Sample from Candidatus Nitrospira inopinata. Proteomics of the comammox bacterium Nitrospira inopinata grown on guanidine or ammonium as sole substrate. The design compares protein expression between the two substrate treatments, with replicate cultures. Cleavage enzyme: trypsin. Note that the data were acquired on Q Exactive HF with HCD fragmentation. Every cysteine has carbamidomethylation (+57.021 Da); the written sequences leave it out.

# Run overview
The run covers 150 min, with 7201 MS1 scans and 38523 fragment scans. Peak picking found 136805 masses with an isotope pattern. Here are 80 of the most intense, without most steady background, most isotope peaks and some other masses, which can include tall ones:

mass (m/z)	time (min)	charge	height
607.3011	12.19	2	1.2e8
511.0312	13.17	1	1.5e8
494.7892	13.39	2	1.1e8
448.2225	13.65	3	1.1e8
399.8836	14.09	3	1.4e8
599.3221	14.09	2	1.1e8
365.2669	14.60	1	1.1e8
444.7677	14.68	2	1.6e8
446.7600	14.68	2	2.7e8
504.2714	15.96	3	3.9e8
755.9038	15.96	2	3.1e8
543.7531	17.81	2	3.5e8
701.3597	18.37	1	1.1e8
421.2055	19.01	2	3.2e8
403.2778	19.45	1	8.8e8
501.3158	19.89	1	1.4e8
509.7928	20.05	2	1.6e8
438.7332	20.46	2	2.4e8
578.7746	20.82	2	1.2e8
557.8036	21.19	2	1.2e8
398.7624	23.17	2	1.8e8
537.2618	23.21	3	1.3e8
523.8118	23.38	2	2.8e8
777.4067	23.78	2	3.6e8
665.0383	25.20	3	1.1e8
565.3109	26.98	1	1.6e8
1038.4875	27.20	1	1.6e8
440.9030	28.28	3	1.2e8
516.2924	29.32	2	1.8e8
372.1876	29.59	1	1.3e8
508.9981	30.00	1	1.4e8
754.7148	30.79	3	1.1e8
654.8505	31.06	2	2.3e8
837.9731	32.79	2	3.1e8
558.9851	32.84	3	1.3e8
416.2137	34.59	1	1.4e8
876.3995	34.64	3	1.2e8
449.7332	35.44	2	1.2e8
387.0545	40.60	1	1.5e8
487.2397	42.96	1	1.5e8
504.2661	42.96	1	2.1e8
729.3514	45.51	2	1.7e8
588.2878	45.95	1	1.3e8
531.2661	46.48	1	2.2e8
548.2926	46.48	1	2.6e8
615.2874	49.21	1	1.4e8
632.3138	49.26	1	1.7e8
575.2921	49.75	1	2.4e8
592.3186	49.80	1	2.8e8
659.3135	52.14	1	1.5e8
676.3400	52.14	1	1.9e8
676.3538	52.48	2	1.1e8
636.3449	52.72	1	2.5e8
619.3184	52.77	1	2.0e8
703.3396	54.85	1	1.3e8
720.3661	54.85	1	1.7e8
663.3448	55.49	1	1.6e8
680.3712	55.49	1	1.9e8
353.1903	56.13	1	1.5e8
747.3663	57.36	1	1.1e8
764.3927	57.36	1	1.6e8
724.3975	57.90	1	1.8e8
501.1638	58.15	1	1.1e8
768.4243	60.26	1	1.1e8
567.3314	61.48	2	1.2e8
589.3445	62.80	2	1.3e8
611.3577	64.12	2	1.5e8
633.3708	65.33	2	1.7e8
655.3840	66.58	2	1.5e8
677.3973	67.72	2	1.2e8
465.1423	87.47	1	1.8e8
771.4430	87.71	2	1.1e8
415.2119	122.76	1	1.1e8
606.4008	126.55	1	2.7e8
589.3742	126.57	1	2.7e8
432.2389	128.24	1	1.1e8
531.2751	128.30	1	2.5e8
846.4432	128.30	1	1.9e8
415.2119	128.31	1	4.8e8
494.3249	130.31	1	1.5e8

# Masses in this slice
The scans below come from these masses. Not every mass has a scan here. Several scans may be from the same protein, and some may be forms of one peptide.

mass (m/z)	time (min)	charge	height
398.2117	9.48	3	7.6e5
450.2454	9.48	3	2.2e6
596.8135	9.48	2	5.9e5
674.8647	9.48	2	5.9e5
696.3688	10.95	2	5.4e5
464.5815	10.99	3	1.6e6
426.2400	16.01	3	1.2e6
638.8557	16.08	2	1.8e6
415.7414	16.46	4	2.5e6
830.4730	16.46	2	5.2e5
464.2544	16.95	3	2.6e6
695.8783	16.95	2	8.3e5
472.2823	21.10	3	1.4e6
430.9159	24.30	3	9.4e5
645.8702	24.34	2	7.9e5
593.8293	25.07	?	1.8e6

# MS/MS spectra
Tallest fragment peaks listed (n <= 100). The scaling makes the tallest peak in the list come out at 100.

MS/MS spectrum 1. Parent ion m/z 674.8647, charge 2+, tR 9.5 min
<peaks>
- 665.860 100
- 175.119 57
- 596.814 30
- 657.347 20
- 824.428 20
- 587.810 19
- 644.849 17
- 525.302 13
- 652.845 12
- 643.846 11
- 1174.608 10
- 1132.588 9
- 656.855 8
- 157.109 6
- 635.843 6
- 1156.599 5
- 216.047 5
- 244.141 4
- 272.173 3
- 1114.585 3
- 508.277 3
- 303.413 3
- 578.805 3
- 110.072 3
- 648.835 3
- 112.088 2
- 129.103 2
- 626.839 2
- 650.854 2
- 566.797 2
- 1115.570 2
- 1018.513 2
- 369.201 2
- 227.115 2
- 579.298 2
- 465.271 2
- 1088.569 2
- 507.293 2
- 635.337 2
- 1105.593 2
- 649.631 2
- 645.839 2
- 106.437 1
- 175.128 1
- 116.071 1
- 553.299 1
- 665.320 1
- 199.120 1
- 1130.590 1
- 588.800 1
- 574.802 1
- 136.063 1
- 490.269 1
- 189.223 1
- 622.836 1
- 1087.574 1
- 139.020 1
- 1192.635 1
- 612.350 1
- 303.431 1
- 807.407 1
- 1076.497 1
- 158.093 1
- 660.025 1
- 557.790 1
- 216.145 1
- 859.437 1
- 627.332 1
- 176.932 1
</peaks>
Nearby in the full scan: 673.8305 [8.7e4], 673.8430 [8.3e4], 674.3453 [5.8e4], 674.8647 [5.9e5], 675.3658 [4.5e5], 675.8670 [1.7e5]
Hits:
1) RSPIGTPDGHRR, probability 95%
Peaks accounted for:
m/z 175.119: y(1)
m/z 525.302: y(4)
m/z 369.201: y(6)^2
m/z 1105.593: y(10)
m/z 553.299: y(10)^2
m/z 1192.635: y(11)
m/z 596.814: y(11)^2
m/z 244.141: b(2)
m/z 612.350: b(6)
m/z 824.428: b(8)
m/z 1018.513: b(10)
m/z 1174.608: b(11)
m/z 587.810: b(11)^2
m/z 157.109: y(1)-H2O
m/z 158.093: y(1)-NH3
m/z 507.293: y(4)-H2O
m/z 508.277: y(4)-NH3
m/z 1087.574: y(10)-H2O
m/z 1088.569: y(10)-NH3
m/z 227.115: b(2)-NH3
m/z 807.407: b(8)-NH3
m/z 1156.599: b(11)-H2O
m/z 578.805: b(11)-H2O^2
m/z 579.298: b(11)-NH3^2
m/z 216.145: a(2)
m/z 665.860: p-H2O^2
m/z 110.072: imm(H)
m/z 112.088: imm(R-NH3)

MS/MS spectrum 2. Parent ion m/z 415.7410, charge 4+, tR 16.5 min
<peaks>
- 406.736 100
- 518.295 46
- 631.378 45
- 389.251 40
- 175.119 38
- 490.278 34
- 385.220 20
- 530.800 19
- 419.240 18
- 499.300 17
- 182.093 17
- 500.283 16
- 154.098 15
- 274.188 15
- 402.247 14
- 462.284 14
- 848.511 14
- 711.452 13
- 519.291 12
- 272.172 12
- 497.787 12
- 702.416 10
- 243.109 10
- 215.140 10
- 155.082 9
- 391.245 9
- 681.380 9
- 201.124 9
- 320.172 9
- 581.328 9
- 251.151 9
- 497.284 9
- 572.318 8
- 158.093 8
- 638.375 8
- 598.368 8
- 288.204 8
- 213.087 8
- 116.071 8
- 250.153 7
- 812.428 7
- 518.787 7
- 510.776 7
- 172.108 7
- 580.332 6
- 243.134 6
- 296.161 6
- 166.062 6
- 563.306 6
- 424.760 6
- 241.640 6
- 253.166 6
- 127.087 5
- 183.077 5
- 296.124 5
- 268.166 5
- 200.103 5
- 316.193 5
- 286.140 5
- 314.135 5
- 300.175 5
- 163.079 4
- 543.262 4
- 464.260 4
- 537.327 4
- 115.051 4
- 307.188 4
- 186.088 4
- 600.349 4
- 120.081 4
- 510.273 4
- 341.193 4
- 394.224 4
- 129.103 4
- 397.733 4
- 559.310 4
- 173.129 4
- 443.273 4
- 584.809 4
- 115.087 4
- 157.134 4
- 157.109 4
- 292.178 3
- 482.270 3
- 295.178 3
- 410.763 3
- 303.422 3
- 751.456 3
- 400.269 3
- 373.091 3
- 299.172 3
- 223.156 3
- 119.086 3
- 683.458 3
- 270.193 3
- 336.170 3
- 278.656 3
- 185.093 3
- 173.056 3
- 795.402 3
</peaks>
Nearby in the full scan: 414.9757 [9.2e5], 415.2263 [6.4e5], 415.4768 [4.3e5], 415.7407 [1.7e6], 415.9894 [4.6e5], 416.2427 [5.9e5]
Hits:
1) IRQTVIHPDTPQVR, probability 99%
Peaks accounted for:
m/z 175.119: y(1)
m/z 274.188: y(2)
m/z 402.247: y(3)
m/z 600.349: y(5)
m/z 812.428: y(7)
m/z 270.193: b(2)
m/z 499.300: b(4)
m/z 250.153: b(4)^2
m/z 598.368: b(5)
m/z 711.452: b(6)
m/z 848.511: b(7)
m/z 424.760: b(7)^2
m/z 530.800: b(9)^2
m/z 581.328: b(10)^2
m/z 157.109: y(1)-H2O
m/z 158.093: y(1)-NH3
m/z 385.220: y(3)-NH3
m/z 795.402: y(7)-NH3
m/z 253.166: b(2)-NH3
m/z 127.087: b(2)-NH3^2
m/z 482.270: b(4)-NH3
m/z 241.640: b(4)-NH3^2
m/z 572.318: b(10)-H2O^2
m/z 683.458: a(6)
m/z 296.124: int PDT-H2O
m/z 314.135: int PDT

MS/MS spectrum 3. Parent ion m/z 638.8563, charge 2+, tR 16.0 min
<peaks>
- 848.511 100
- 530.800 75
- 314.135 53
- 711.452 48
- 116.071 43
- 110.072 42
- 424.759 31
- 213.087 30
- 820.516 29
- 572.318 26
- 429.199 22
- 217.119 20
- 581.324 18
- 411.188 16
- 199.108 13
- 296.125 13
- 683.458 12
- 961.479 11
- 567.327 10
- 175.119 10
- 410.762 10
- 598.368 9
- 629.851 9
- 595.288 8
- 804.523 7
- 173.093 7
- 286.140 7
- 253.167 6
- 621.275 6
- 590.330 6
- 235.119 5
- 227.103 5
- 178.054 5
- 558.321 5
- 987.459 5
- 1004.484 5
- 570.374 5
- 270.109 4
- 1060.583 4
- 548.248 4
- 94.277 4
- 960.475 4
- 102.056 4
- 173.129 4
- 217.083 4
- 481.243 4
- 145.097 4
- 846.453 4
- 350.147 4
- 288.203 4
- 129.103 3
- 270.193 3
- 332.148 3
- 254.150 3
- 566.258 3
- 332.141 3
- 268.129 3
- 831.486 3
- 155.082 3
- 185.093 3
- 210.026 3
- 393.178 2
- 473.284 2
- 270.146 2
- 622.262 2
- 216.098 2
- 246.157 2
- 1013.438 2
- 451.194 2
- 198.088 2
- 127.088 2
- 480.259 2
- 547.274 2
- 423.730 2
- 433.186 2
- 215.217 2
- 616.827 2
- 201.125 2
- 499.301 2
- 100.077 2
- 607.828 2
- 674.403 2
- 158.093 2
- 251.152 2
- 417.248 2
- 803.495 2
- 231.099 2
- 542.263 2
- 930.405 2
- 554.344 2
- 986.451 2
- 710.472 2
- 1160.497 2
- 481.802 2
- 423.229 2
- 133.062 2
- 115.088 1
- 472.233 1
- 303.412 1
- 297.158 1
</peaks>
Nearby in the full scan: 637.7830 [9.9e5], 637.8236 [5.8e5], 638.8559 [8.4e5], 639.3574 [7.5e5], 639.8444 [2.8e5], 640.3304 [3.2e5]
Relative to scan 2, the neutral mass is about 383.24 Da lighter. Recurring here: that scan's b(2), b(4), b(5), b(6), b(7), b(7)^2, b(9)^2 and b(10)^2. Moved by the same mass: that scan's y(5) to 217.119 (y(2) here), y(7) to 429.199 (y(4) here).
Hits:
1) IRQTVIHPDTP, probability 99%
Peaks accounted for:
m/z 116.071: y(1)
m/z 217.119: y(2)
m/z 332.148: y(3)
m/z 429.199: y(4)
m/z 566.258: y(5)
m/z 270.193: b(2)
m/z 499.301: b(4)
m/z 598.368: b(5)
m/z 711.452: b(6)
m/z 848.511: b(7)
m/z 424.759: b(7)^2
m/z 473.284: b(8)^2
m/z 1060.583: b(9)
m/z 530.800: b(9)^2
m/z 581.324: b(10)^2
m/z 199.108: y(2)-H2O
m/z 314.135: y(3)-H2O
m/z 411.188: y(4)-H2O
m/z 548.248: y(5)-H2O
m/z 253.167: b(2)-NH3
m/z 831.486: b(7)-NH3
m/z 572.318: b(10)-H2O^2
m/z 570.374: a(5)
m/z 683.458: a(6)
m/z 820.516: a(7)
m/z 629.851: p-H2O^2
m/z 173.129: int TV-CO
m/z 185.093: int PD-CO
m/z 201.125: int TV
m/z 213.087: int PD
m/z 217.083: int DT
m/z 235.119: int HP
m/z 251.152: int IH
m/z 350.147: int HPD
m/z 451.194: int HPDT
m/z 110.072: imm(H)

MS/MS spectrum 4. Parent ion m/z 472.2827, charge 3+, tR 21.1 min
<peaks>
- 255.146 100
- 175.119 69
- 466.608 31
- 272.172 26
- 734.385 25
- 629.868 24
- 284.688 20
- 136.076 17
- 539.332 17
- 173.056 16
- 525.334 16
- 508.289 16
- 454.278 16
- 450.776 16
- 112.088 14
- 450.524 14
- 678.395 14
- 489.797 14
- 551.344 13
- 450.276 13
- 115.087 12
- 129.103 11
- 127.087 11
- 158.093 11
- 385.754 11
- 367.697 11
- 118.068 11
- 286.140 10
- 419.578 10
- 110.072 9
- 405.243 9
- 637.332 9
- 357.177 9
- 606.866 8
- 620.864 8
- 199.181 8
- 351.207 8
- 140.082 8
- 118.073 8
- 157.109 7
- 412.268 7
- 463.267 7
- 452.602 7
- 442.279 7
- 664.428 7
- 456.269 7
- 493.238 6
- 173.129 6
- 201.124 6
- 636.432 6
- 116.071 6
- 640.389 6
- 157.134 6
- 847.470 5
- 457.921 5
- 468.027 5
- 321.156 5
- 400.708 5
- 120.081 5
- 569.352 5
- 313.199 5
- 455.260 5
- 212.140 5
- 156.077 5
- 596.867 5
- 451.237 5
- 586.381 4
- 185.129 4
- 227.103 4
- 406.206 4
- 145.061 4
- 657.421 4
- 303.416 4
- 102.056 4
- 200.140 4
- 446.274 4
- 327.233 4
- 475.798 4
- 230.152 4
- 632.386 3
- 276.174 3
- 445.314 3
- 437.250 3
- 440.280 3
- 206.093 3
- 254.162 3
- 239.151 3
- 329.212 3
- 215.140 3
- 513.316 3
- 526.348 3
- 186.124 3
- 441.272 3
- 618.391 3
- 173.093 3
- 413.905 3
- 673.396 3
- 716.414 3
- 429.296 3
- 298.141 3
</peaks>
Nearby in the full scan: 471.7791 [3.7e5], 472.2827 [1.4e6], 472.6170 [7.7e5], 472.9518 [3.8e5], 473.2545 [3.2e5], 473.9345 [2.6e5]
Hits:
1) RGVVRLPEAVYR, probability 99%
Peaks accounted for:
m/z 175.119: y(1)
m/z 437.250: y(3)
m/z 508.289: y(4)
m/z 637.332: y(5)
m/z 734.385: y(6)
m/z 367.697: y(6)^2
m/z 847.470: y(7)
m/z 629.868: y(11)^2
m/z 313.199: b(3)
m/z 412.268: b(4)
m/z 284.688: b(5)^2
m/z 454.278: b(8)^2
m/z 489.797: b(9)^2
m/z 539.332: b(10)^2
m/z 620.864: b(11)^2
m/z 157.109: y(1)-H2O
m/z 158.093: y(1)-NH3
m/z 321.156: y(2)-NH3
m/z 551.344: b(5)-NH3
m/z 276.174: b(5)-NH3^2
m/z 664.428: b(6)-NH3
m/z 466.608: p-NH3^3
m/z 298.141: int PEA
m/z 102.056: imm(E)
m/z 112.088: imm(R-NH3)
m/z 136.076: imm(Y)

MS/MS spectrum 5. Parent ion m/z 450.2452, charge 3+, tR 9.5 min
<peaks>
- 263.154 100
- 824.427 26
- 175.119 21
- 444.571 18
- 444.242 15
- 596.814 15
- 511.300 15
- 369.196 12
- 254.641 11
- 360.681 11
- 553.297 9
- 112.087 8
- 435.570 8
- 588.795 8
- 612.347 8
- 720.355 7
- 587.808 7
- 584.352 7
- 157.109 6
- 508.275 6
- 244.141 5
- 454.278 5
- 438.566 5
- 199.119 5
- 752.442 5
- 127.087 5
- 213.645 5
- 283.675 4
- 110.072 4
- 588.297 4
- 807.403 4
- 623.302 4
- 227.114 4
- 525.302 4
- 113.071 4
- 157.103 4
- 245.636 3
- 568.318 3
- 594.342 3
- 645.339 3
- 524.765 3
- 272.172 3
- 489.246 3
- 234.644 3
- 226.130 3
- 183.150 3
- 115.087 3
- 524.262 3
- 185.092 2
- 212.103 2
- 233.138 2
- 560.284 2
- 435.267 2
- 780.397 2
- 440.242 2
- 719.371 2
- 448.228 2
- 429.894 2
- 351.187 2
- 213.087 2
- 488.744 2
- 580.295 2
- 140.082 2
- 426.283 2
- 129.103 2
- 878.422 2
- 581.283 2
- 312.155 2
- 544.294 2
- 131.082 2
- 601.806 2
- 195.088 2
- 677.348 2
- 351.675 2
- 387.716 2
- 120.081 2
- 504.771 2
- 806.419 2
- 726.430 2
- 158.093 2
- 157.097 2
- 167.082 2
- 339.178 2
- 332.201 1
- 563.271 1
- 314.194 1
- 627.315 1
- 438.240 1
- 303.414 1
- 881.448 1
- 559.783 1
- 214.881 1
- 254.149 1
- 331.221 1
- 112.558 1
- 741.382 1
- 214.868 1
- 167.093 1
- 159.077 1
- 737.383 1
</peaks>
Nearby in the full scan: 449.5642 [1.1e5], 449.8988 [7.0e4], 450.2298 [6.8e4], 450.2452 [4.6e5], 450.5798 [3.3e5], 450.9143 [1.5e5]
The same neutral mass as scan 1, at another charge and at about the same time. The peaks in common include that scan's b(6), b(8), b(11)^2, y(1), y(4), y(6)^2, y(10)^2 and y(11)^2.
Hits:
1) RSPIGTPDGHRR, probability 99%
Peaks accounted for:
m/z 175.119: y(1)
m/z 331.221: y(2)
m/z 234.644: y(3)^2
m/z 525.302: y(4)
m/z 263.154: y(4)^2
m/z 737.383: y(6)
m/z 369.196: y(6)^2
m/z 448.228: y(8)^2
m/z 504.771: y(9)^2
m/z 553.297: y(10)^2
m/z 596.814: y(11)^2
m/z 244.141: b(2)
m/z 454.278: b(4)
m/z 511.300: b(5)
m/z 612.347: b(6)
m/z 824.427: b(8)
m/z 881.448: b(9)
m/z 587.808: b(11)^2
m/z 157.109: y(1)-H2O
m/z 158.093: y(1)-NH3
m/z 314.194: y(2)-NH3
m/z 508.275: y(4)-NH3
m/z 254.641: y(4)-NH3^2
m/z 623.302: y(5)-NH3
m/z 312.155: y(5)-NH3^2
m/z 719.371: y(6)-H2O
m/z 720.355: y(6)-NH3
m/z 360.681: y(6)-NH3^2
m/z 878.422: y(8)-NH3
m/z 544.294: y(10)-H2O^2
m/z 588.297: y(11)-NH3^2
m/z 226.130: b(2)-H2O
m/z 227.114: b(2)-NH3
m/z 594.342: b(6)-H2O
m/z 806.419: b(8)-H2O
m/z 807.403: b(8)-NH3
m/z 426.283: a(4)
m/z 584.352: a(6)
m/z 444.242: p-H2O^3
m/z 444.571: p-NH3^3
m/z 131.082: int GT-CO
m/z 157.097: int SP-CO
m/z 159.077: int GT
m/z 167.082: int SP-H2O
m/z 167.093: int GH-CO
m/z 185.092: int SP
m/z 195.088: int GH
m/z 213.087: int PD
m/z 351.187: int GHR
m/z 563.271: int PDGHR
m/z 110.072: imm(H)
m/z 112.087: imm(R-NH3)

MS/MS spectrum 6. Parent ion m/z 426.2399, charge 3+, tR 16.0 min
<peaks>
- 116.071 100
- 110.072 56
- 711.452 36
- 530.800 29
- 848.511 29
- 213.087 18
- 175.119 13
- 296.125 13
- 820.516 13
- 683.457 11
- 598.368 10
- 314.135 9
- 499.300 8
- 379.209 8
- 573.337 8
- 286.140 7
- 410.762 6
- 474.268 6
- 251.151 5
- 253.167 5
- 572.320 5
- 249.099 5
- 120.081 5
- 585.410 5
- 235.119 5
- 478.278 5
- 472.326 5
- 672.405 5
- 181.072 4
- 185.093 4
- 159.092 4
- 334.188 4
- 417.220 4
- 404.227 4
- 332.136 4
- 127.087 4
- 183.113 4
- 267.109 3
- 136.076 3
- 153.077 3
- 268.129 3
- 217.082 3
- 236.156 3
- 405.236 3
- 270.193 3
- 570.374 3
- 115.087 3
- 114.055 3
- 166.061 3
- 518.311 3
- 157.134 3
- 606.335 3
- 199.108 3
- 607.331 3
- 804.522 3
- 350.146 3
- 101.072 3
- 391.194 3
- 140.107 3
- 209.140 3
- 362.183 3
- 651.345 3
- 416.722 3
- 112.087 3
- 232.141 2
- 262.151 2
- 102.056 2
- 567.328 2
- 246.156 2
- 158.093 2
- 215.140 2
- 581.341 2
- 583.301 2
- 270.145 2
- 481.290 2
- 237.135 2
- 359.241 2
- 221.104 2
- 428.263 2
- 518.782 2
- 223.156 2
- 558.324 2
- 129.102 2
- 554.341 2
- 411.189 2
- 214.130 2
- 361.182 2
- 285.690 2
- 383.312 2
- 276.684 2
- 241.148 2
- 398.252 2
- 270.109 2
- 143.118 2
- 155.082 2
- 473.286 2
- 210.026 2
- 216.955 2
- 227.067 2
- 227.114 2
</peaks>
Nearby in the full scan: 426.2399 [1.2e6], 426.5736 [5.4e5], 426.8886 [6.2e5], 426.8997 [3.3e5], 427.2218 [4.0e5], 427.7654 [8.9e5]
Same neutral mass as scan 3, in a different charge state and at about the same time. Shared peaks include that scan's b(2), b(4), b(5), b(6), b(7), b(8)^2, b(9)^2 and y(1).
Hits:
1) IRQTVIHPDTP, probability 99%
Peaks accounted for:
m/z 116.071: y(1)
m/z 270.193: b(2)
m/z 398.252: b(3)
m/z 499.300: b(4)
m/z 598.368: b(5)
m/z 711.452: b(6)
m/z 848.511: b(7)
m/z 473.286: b(8)^2
m/z 530.800: b(9)^2
m/z 199.108: y(2)-H2O
m/z 314.135: y(3)-H2O
m/z 411.189: y(4)-H2O
m/z 253.167: b(2)-NH3
m/z 127.087: b(2)-NH3^2
m/z 481.290: b(4)-H2O
m/z 241.148: b(4)-H2O^2
m/z 581.341: b(5)-NH3
m/z 572.320: b(10)-H2O^2
m/z 570.374: a(5)
m/z 683.457: a(6)
m/z 820.516: a(7)
m/z 185.093: int PD-CO
m/z 213.087: int PD
m/z 217.082: int DT
m/z 223.156: int IH-CO
m/z 235.119: int HP
m/z 251.151: int IH
m/z 350.146: int HPD
m/z 101.072: imm(Q)
m/z 110.072: imm(H)
m/z 112.087: imm(R-NH3)

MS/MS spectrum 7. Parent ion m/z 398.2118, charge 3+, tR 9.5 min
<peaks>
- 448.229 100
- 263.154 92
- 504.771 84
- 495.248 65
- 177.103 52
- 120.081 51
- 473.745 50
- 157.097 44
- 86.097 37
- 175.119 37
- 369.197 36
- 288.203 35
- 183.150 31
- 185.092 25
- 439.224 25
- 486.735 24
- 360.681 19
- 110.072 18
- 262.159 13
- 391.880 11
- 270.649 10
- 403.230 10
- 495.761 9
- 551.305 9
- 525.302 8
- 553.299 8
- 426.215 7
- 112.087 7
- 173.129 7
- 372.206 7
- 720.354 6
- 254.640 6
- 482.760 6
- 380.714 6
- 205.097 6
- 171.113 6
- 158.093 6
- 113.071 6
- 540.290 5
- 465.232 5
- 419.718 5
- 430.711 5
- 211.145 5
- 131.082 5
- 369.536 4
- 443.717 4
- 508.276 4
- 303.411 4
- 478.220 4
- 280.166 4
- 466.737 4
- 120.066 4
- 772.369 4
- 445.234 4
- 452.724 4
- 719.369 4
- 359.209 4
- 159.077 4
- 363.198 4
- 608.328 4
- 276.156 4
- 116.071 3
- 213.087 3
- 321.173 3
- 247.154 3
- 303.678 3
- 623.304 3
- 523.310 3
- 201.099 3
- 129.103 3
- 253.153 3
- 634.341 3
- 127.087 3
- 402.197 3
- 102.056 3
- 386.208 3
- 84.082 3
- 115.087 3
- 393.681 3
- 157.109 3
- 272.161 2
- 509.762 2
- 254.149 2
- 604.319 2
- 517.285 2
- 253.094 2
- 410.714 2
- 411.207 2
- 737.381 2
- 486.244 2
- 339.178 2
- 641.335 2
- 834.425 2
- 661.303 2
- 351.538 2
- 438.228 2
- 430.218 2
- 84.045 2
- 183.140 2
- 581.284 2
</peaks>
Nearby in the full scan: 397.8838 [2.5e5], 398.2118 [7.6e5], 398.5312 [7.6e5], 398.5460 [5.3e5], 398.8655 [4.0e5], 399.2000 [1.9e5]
Against scan 5, this peptide measures about 156.10 Da lighter. Recurring here: that scan's y(1), y(4), y(4)^2, y(6), y(6)^2, y(8)^2 and y(9)^2. Moved by the same mass, divided by the ion's charge: that scan's b(11)^2 to 509.762 (b(10)^2 here).
Hits:
1) SPIGTPDGHRR, probability 99%
Peaks accounted for:
m/z 175.119: y(1)
m/z 525.302: y(4)
m/z 263.154: y(4)^2
m/z 737.381: y(6)
m/z 369.197: y(6)^2
m/z 419.718: y(7)^2
m/z 448.229: y(8)^2
m/z 504.771: y(9)^2
m/z 185.092: b(2)
m/z 553.299: b(6)
m/z 509.762: b(10)^2
m/z 157.109: y(1)-H2O
m/z 158.093: y(1)-NH3
m/z 508.276: y(4)-NH3
m/z 254.640: y(4)-NH3^2
m/z 623.304: y(5)-NH3
m/z 719.369: y(6)-H2O
m/z 720.354: y(6)-NH3
m/z 360.681: y(6)-NH3^2
m/z 410.714: y(7)-H2O^2
m/z 411.207: y(7)-NH3^2
m/z 439.224: y(8)-H2O^2
m/z 280.166: b(3)-H2O
m/z 157.097: a(2)
m/z 131.082: int GT-CO
m/z 159.077: int GT
m/z 171.113: int IG
m/z 183.150: int PI-CO
m/z 211.145: int PI
m/z 213.087: int PD
m/z 254.149: int IGT-H2O
m/z 272.161: int IGT
m/z 86.097: imm(L/I)
m/z 110.072: imm(H)
m/z 112.087: imm(R-NH3)

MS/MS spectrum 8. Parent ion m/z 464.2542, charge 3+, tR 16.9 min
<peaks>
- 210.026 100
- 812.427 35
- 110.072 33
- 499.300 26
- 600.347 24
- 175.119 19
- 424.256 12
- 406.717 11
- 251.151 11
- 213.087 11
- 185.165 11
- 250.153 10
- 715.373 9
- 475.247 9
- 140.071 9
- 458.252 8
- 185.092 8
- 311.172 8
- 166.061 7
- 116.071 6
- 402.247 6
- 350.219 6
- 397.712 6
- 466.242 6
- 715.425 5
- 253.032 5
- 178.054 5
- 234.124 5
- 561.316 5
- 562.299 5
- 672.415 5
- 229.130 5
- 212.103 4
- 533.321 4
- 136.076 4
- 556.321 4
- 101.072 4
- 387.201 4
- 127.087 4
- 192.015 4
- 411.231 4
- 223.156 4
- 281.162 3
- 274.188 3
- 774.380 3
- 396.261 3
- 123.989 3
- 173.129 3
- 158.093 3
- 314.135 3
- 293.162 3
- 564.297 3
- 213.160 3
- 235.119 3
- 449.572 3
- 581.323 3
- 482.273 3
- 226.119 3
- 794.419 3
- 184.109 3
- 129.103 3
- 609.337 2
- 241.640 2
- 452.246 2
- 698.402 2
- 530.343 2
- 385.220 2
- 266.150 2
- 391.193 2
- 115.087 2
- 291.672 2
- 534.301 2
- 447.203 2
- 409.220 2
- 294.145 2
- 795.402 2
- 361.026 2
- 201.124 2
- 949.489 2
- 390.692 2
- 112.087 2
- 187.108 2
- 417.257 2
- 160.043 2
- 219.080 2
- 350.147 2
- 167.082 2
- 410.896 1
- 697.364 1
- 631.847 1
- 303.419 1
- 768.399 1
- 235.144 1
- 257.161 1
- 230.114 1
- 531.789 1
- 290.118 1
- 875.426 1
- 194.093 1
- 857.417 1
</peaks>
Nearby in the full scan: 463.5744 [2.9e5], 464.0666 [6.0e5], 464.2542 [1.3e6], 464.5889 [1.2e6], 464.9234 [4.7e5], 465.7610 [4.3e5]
Relative to scan 2, this peptide measures about 269.19 Da lighter. Recurring here: scan 2's y(1), y(2), y(3), y(5) and y(7).
Hits:
1) QTVIHPDTPQVR, probability 99%
Peaks accounted for:
m/z 175.119: y(1)
m/z 274.188: y(2)
m/z 402.247: y(3)
m/z 499.300: y(4)
m/z 250.153: y(4)^2
m/z 600.347: y(5)
m/z 715.373: y(6)
m/z 812.427: y(7)
m/z 406.717: y(7)^2
m/z 949.489: y(8)
m/z 475.247: y(8)^2
m/z 531.789: y(9)^2
m/z 581.323: y(10)^2
m/z 631.847: y(11)^2
m/z 230.114: b(2)
m/z 158.093: y(1)-NH3
m/z 257.161: y(2)-NH3
m/z 385.220: y(3)-NH3
m/z 482.273: y(4)-NH3
m/z 241.640: y(4)-NH3^2
m/z 291.672: y(5)-H2O^2
m/z 697.364: y(6)-H2O
m/z 794.419: y(7)-H2O
m/z 795.402: y(7)-NH3
m/z 397.712: y(7)-H2O^2
m/z 466.242: y(8)-H2O^2
m/z 212.103: b(2)-H2O
m/z 213.087: b(2)-NH3
m/z 311.172: b(3)-H2O
m/z 424.256: b(4)-H2O
m/z 561.316: b(5)-H2O
m/z 562.299: b(5)-NH3
m/z 281.162: b(5)-H2O^2
m/z 774.380: b(7)-NH3
m/z 387.201: b(7)-H2O^2
m/z 875.426: b(8)-NH3
m/z 101.072: a(1)
m/z 458.252: p-H2O^3
m/z 173.129: int TV-CO
m/z 185.165: int VI-CO
m/z 201.124: int TV
m/z 213.160: int VI
m/z 223.156: int IH-CO
m/z 226.119: int PQ
m/z 235.119: int HP
m/z 251.151: int IH
m/z 314.135: int PDT
m/z 350.147: int HPD
m/z 350.219: int VIH
m/z 110.072: imm(H)
m/z 112.087: imm(R-NH3)

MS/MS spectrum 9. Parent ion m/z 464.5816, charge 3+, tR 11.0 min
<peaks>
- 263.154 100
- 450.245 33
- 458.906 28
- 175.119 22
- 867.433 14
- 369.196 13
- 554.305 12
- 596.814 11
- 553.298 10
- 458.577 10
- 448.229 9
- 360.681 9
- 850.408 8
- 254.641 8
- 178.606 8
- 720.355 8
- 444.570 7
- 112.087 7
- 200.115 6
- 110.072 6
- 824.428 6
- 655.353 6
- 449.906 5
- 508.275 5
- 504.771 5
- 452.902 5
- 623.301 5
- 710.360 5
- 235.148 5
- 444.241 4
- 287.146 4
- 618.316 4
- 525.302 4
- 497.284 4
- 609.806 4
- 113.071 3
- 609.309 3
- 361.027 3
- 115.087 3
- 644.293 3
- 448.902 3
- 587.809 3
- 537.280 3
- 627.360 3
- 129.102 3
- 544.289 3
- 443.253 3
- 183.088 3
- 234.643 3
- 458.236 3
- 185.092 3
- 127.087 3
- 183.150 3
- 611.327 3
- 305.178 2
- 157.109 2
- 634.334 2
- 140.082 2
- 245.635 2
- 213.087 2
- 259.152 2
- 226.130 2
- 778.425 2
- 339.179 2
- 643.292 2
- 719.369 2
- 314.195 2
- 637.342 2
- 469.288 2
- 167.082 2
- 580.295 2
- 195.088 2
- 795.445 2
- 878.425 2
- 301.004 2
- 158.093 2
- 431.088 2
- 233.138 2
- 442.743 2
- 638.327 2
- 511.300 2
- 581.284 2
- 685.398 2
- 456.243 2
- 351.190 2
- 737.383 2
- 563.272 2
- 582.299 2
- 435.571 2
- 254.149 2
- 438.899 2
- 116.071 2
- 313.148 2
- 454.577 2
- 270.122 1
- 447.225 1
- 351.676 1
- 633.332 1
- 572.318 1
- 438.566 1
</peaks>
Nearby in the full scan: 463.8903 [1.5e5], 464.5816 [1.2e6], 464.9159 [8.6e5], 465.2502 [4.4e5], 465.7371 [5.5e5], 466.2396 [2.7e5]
Compared with scan 1, this peptide measures about 43.01 Da heavier. Shared peaks include scan 1's y(1), y(4), y(6)^2, y(10)^2 and y(11)^2. Moved by the same mass, divided by the ion's charge: that scan's b(2) to 287.146, b(6) to 655.353, b(8) to 867.433, b(11)^2 to 609.309.
Hits:
1) [Carbamyl]-RSPIGTPDGHRR, probability 85%
2) something else, probability 15%
Peaks accounted for:
m/z 175.119: y(1)
m/z 234.643: y(3)^2
m/z 525.302: y(4)
m/z 263.154: y(4)^2
m/z 737.383: y(6)
m/z 369.196: y(6)^2
m/z 448.229: y(8)^2
m/z 504.771: y(9)^2
m/z 553.298: y(10)^2
m/z 596.814: y(11)^2
m/z 200.115: b(1)
m/z 287.146: b(2)
m/z 497.284: b(4)
m/z 554.305: b(5)
m/z 655.353: b(6)
m/z 867.433: b(8)
m/z 609.309: b(11)^2
m/z 157.109: y(1)-H2O
m/z 158.093: y(1)-NH3
m/z 314.195: y(2)-NH3
m/z 226.130: y(3)-NH3^2
m/z 508.275: y(4)-NH3
m/z 254.641: y(4)-NH3^2
m/z 623.301: y(5)-NH3
m/z 719.369: y(6)-H2O
m/z 720.355: y(6)-NH3
m/z 360.681: y(6)-NH3^2
m/z 878.425: y(8)-NH3
m/z 544.289: y(10)-H2O^2
m/z 587.809: y(11)-H2O^2
m/z 270.122: b(2)-NH3
m/z 537.280: b(5)-NH3
m/z 637.342: b(6)-H2O
m/z 638.327: b(6)-NH3
m/z 850.408: b(8)-NH3
m/z 259.152: a(2)
m/z 469.288: a(4)
m/z 627.360: a(6)
m/z 458.577: p-H2O^3
m/z 458.906: p-NH3^3
m/z 167.082: int SP-H2O
m/z 185.092: int SP
m/z 195.088: int GH
m/z 213.087: int PD
m/z 351.190: int GHR
m/z 563.272: int PDGHR
m/z 110.072: imm(H)
m/z 112.087: imm(R-NH3)
m/z 609.806: b(11)^2 13C

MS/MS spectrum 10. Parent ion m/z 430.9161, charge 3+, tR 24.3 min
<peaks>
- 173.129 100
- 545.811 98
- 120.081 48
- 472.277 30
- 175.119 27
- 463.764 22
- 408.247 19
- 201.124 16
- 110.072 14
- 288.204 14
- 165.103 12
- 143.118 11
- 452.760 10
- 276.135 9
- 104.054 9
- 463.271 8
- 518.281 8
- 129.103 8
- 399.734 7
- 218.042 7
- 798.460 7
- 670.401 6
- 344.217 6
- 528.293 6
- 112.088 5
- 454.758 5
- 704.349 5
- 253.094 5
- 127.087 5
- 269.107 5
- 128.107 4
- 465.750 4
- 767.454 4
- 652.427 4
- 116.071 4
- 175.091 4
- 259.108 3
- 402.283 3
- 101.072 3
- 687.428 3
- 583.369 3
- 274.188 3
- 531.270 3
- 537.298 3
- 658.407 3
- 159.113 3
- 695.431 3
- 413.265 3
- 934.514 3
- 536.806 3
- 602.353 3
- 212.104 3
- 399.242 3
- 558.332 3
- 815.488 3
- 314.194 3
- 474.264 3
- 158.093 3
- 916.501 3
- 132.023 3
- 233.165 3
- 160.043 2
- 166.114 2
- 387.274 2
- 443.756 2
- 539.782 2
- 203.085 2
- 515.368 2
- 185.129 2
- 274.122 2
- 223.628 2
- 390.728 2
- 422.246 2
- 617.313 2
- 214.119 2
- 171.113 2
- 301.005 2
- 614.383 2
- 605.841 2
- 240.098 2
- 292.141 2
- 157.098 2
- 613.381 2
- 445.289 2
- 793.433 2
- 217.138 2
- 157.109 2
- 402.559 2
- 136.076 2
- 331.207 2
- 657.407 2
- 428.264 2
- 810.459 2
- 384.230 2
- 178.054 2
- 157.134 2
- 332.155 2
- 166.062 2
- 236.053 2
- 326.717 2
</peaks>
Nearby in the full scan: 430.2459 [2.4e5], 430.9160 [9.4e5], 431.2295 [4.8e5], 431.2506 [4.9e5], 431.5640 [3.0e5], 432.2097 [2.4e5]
Hits:
1) SLFQQSGLVRR, probability 99%
Peaks accounted for:
m/z 175.119: y(1)
m/z 166.114: y(2)^2
m/z 687.428: y(6)
m/z 344.217: y(6)^2
m/z 815.488: y(7)
m/z 408.247: y(7)^2
m/z 472.277: y(8)^2
m/z 545.811: y(9)^2
m/z 602.353: y(10)^2
m/z 201.124: b(2)
m/z 157.109: y(1)-H2O
m/z 158.093: y(1)-NH3
m/z 314.194: y(2)-NH3
m/z 413.265: y(3)-NH3
m/z 583.369: y(5)-NH3
m/z 670.401: y(6)-NH3
m/z 798.460: y(7)-NH3
m/z 399.242: y(7)-H2O^2
m/z 399.734: y(7)-NH3^2
m/z 463.271: y(8)-H2O^2
m/z 463.764: y(8)-NH3^2
m/z 536.806: y(9)-H2O^2
m/z 537.298: y(9)-NH3^2
m/z 173.129: a(2)
m/z 143.118: int GL-CO
m/z 171.113: int GL
m/z 276.135: int FQ
m/z 101.072: imm(Q)
m/z 112.088: imm(R-NH3)
m/z 120.081: imm(F)

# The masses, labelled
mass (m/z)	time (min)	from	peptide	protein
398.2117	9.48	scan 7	SPIGTPDGHRR	rpmD
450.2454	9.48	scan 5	RSPIGTPDGHRR	rpmD
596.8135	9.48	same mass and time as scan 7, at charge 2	SPIGTPDGHRR	rpmD
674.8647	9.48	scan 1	RSPIGTPDGHRR	rpmD
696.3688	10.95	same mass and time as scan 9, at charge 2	[Carbamyl]-RSPIGTPDGHRR	rpmD
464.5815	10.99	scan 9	[Carbamyl]-RSPIGTPDGHRR	rpmD
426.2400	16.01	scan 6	IRQTVIHPDTP	rpmD
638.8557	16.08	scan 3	IRQTVIHPDTP	rpmD
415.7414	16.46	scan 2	IRQTVIHPDTPQVR	rpmD
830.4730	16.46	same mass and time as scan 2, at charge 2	IRQTVIHPDTPQVR	rpmD
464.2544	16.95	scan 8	QTVIHPDTPQVR	rpmD
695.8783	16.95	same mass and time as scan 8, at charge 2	QTVIHPDTPQVR	rpmD
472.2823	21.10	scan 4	RGVVRLPEAVYR	degT
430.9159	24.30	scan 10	SLFQQSGLVRR	degT
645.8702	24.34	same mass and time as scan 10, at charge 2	SLFQQSGLVRR	degT
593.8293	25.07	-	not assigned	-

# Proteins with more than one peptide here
- Scans 1, 2, 3, 5, 6, 7, 8 and 9: 5 peptides of 50S ribosomal protein L30 (rpmD, A0A0S4KWD4, Candidatus Nitrospira). These scans cover residues 23-34 and 44-57 of its 72 residues.
- Scans 4 and 10: 2 peptides of Pleiotropic regulatory protein (degT, A0A0S4KY19, Candidatus Nitrospira). These scans cover residues 263-284 of its 378 residues.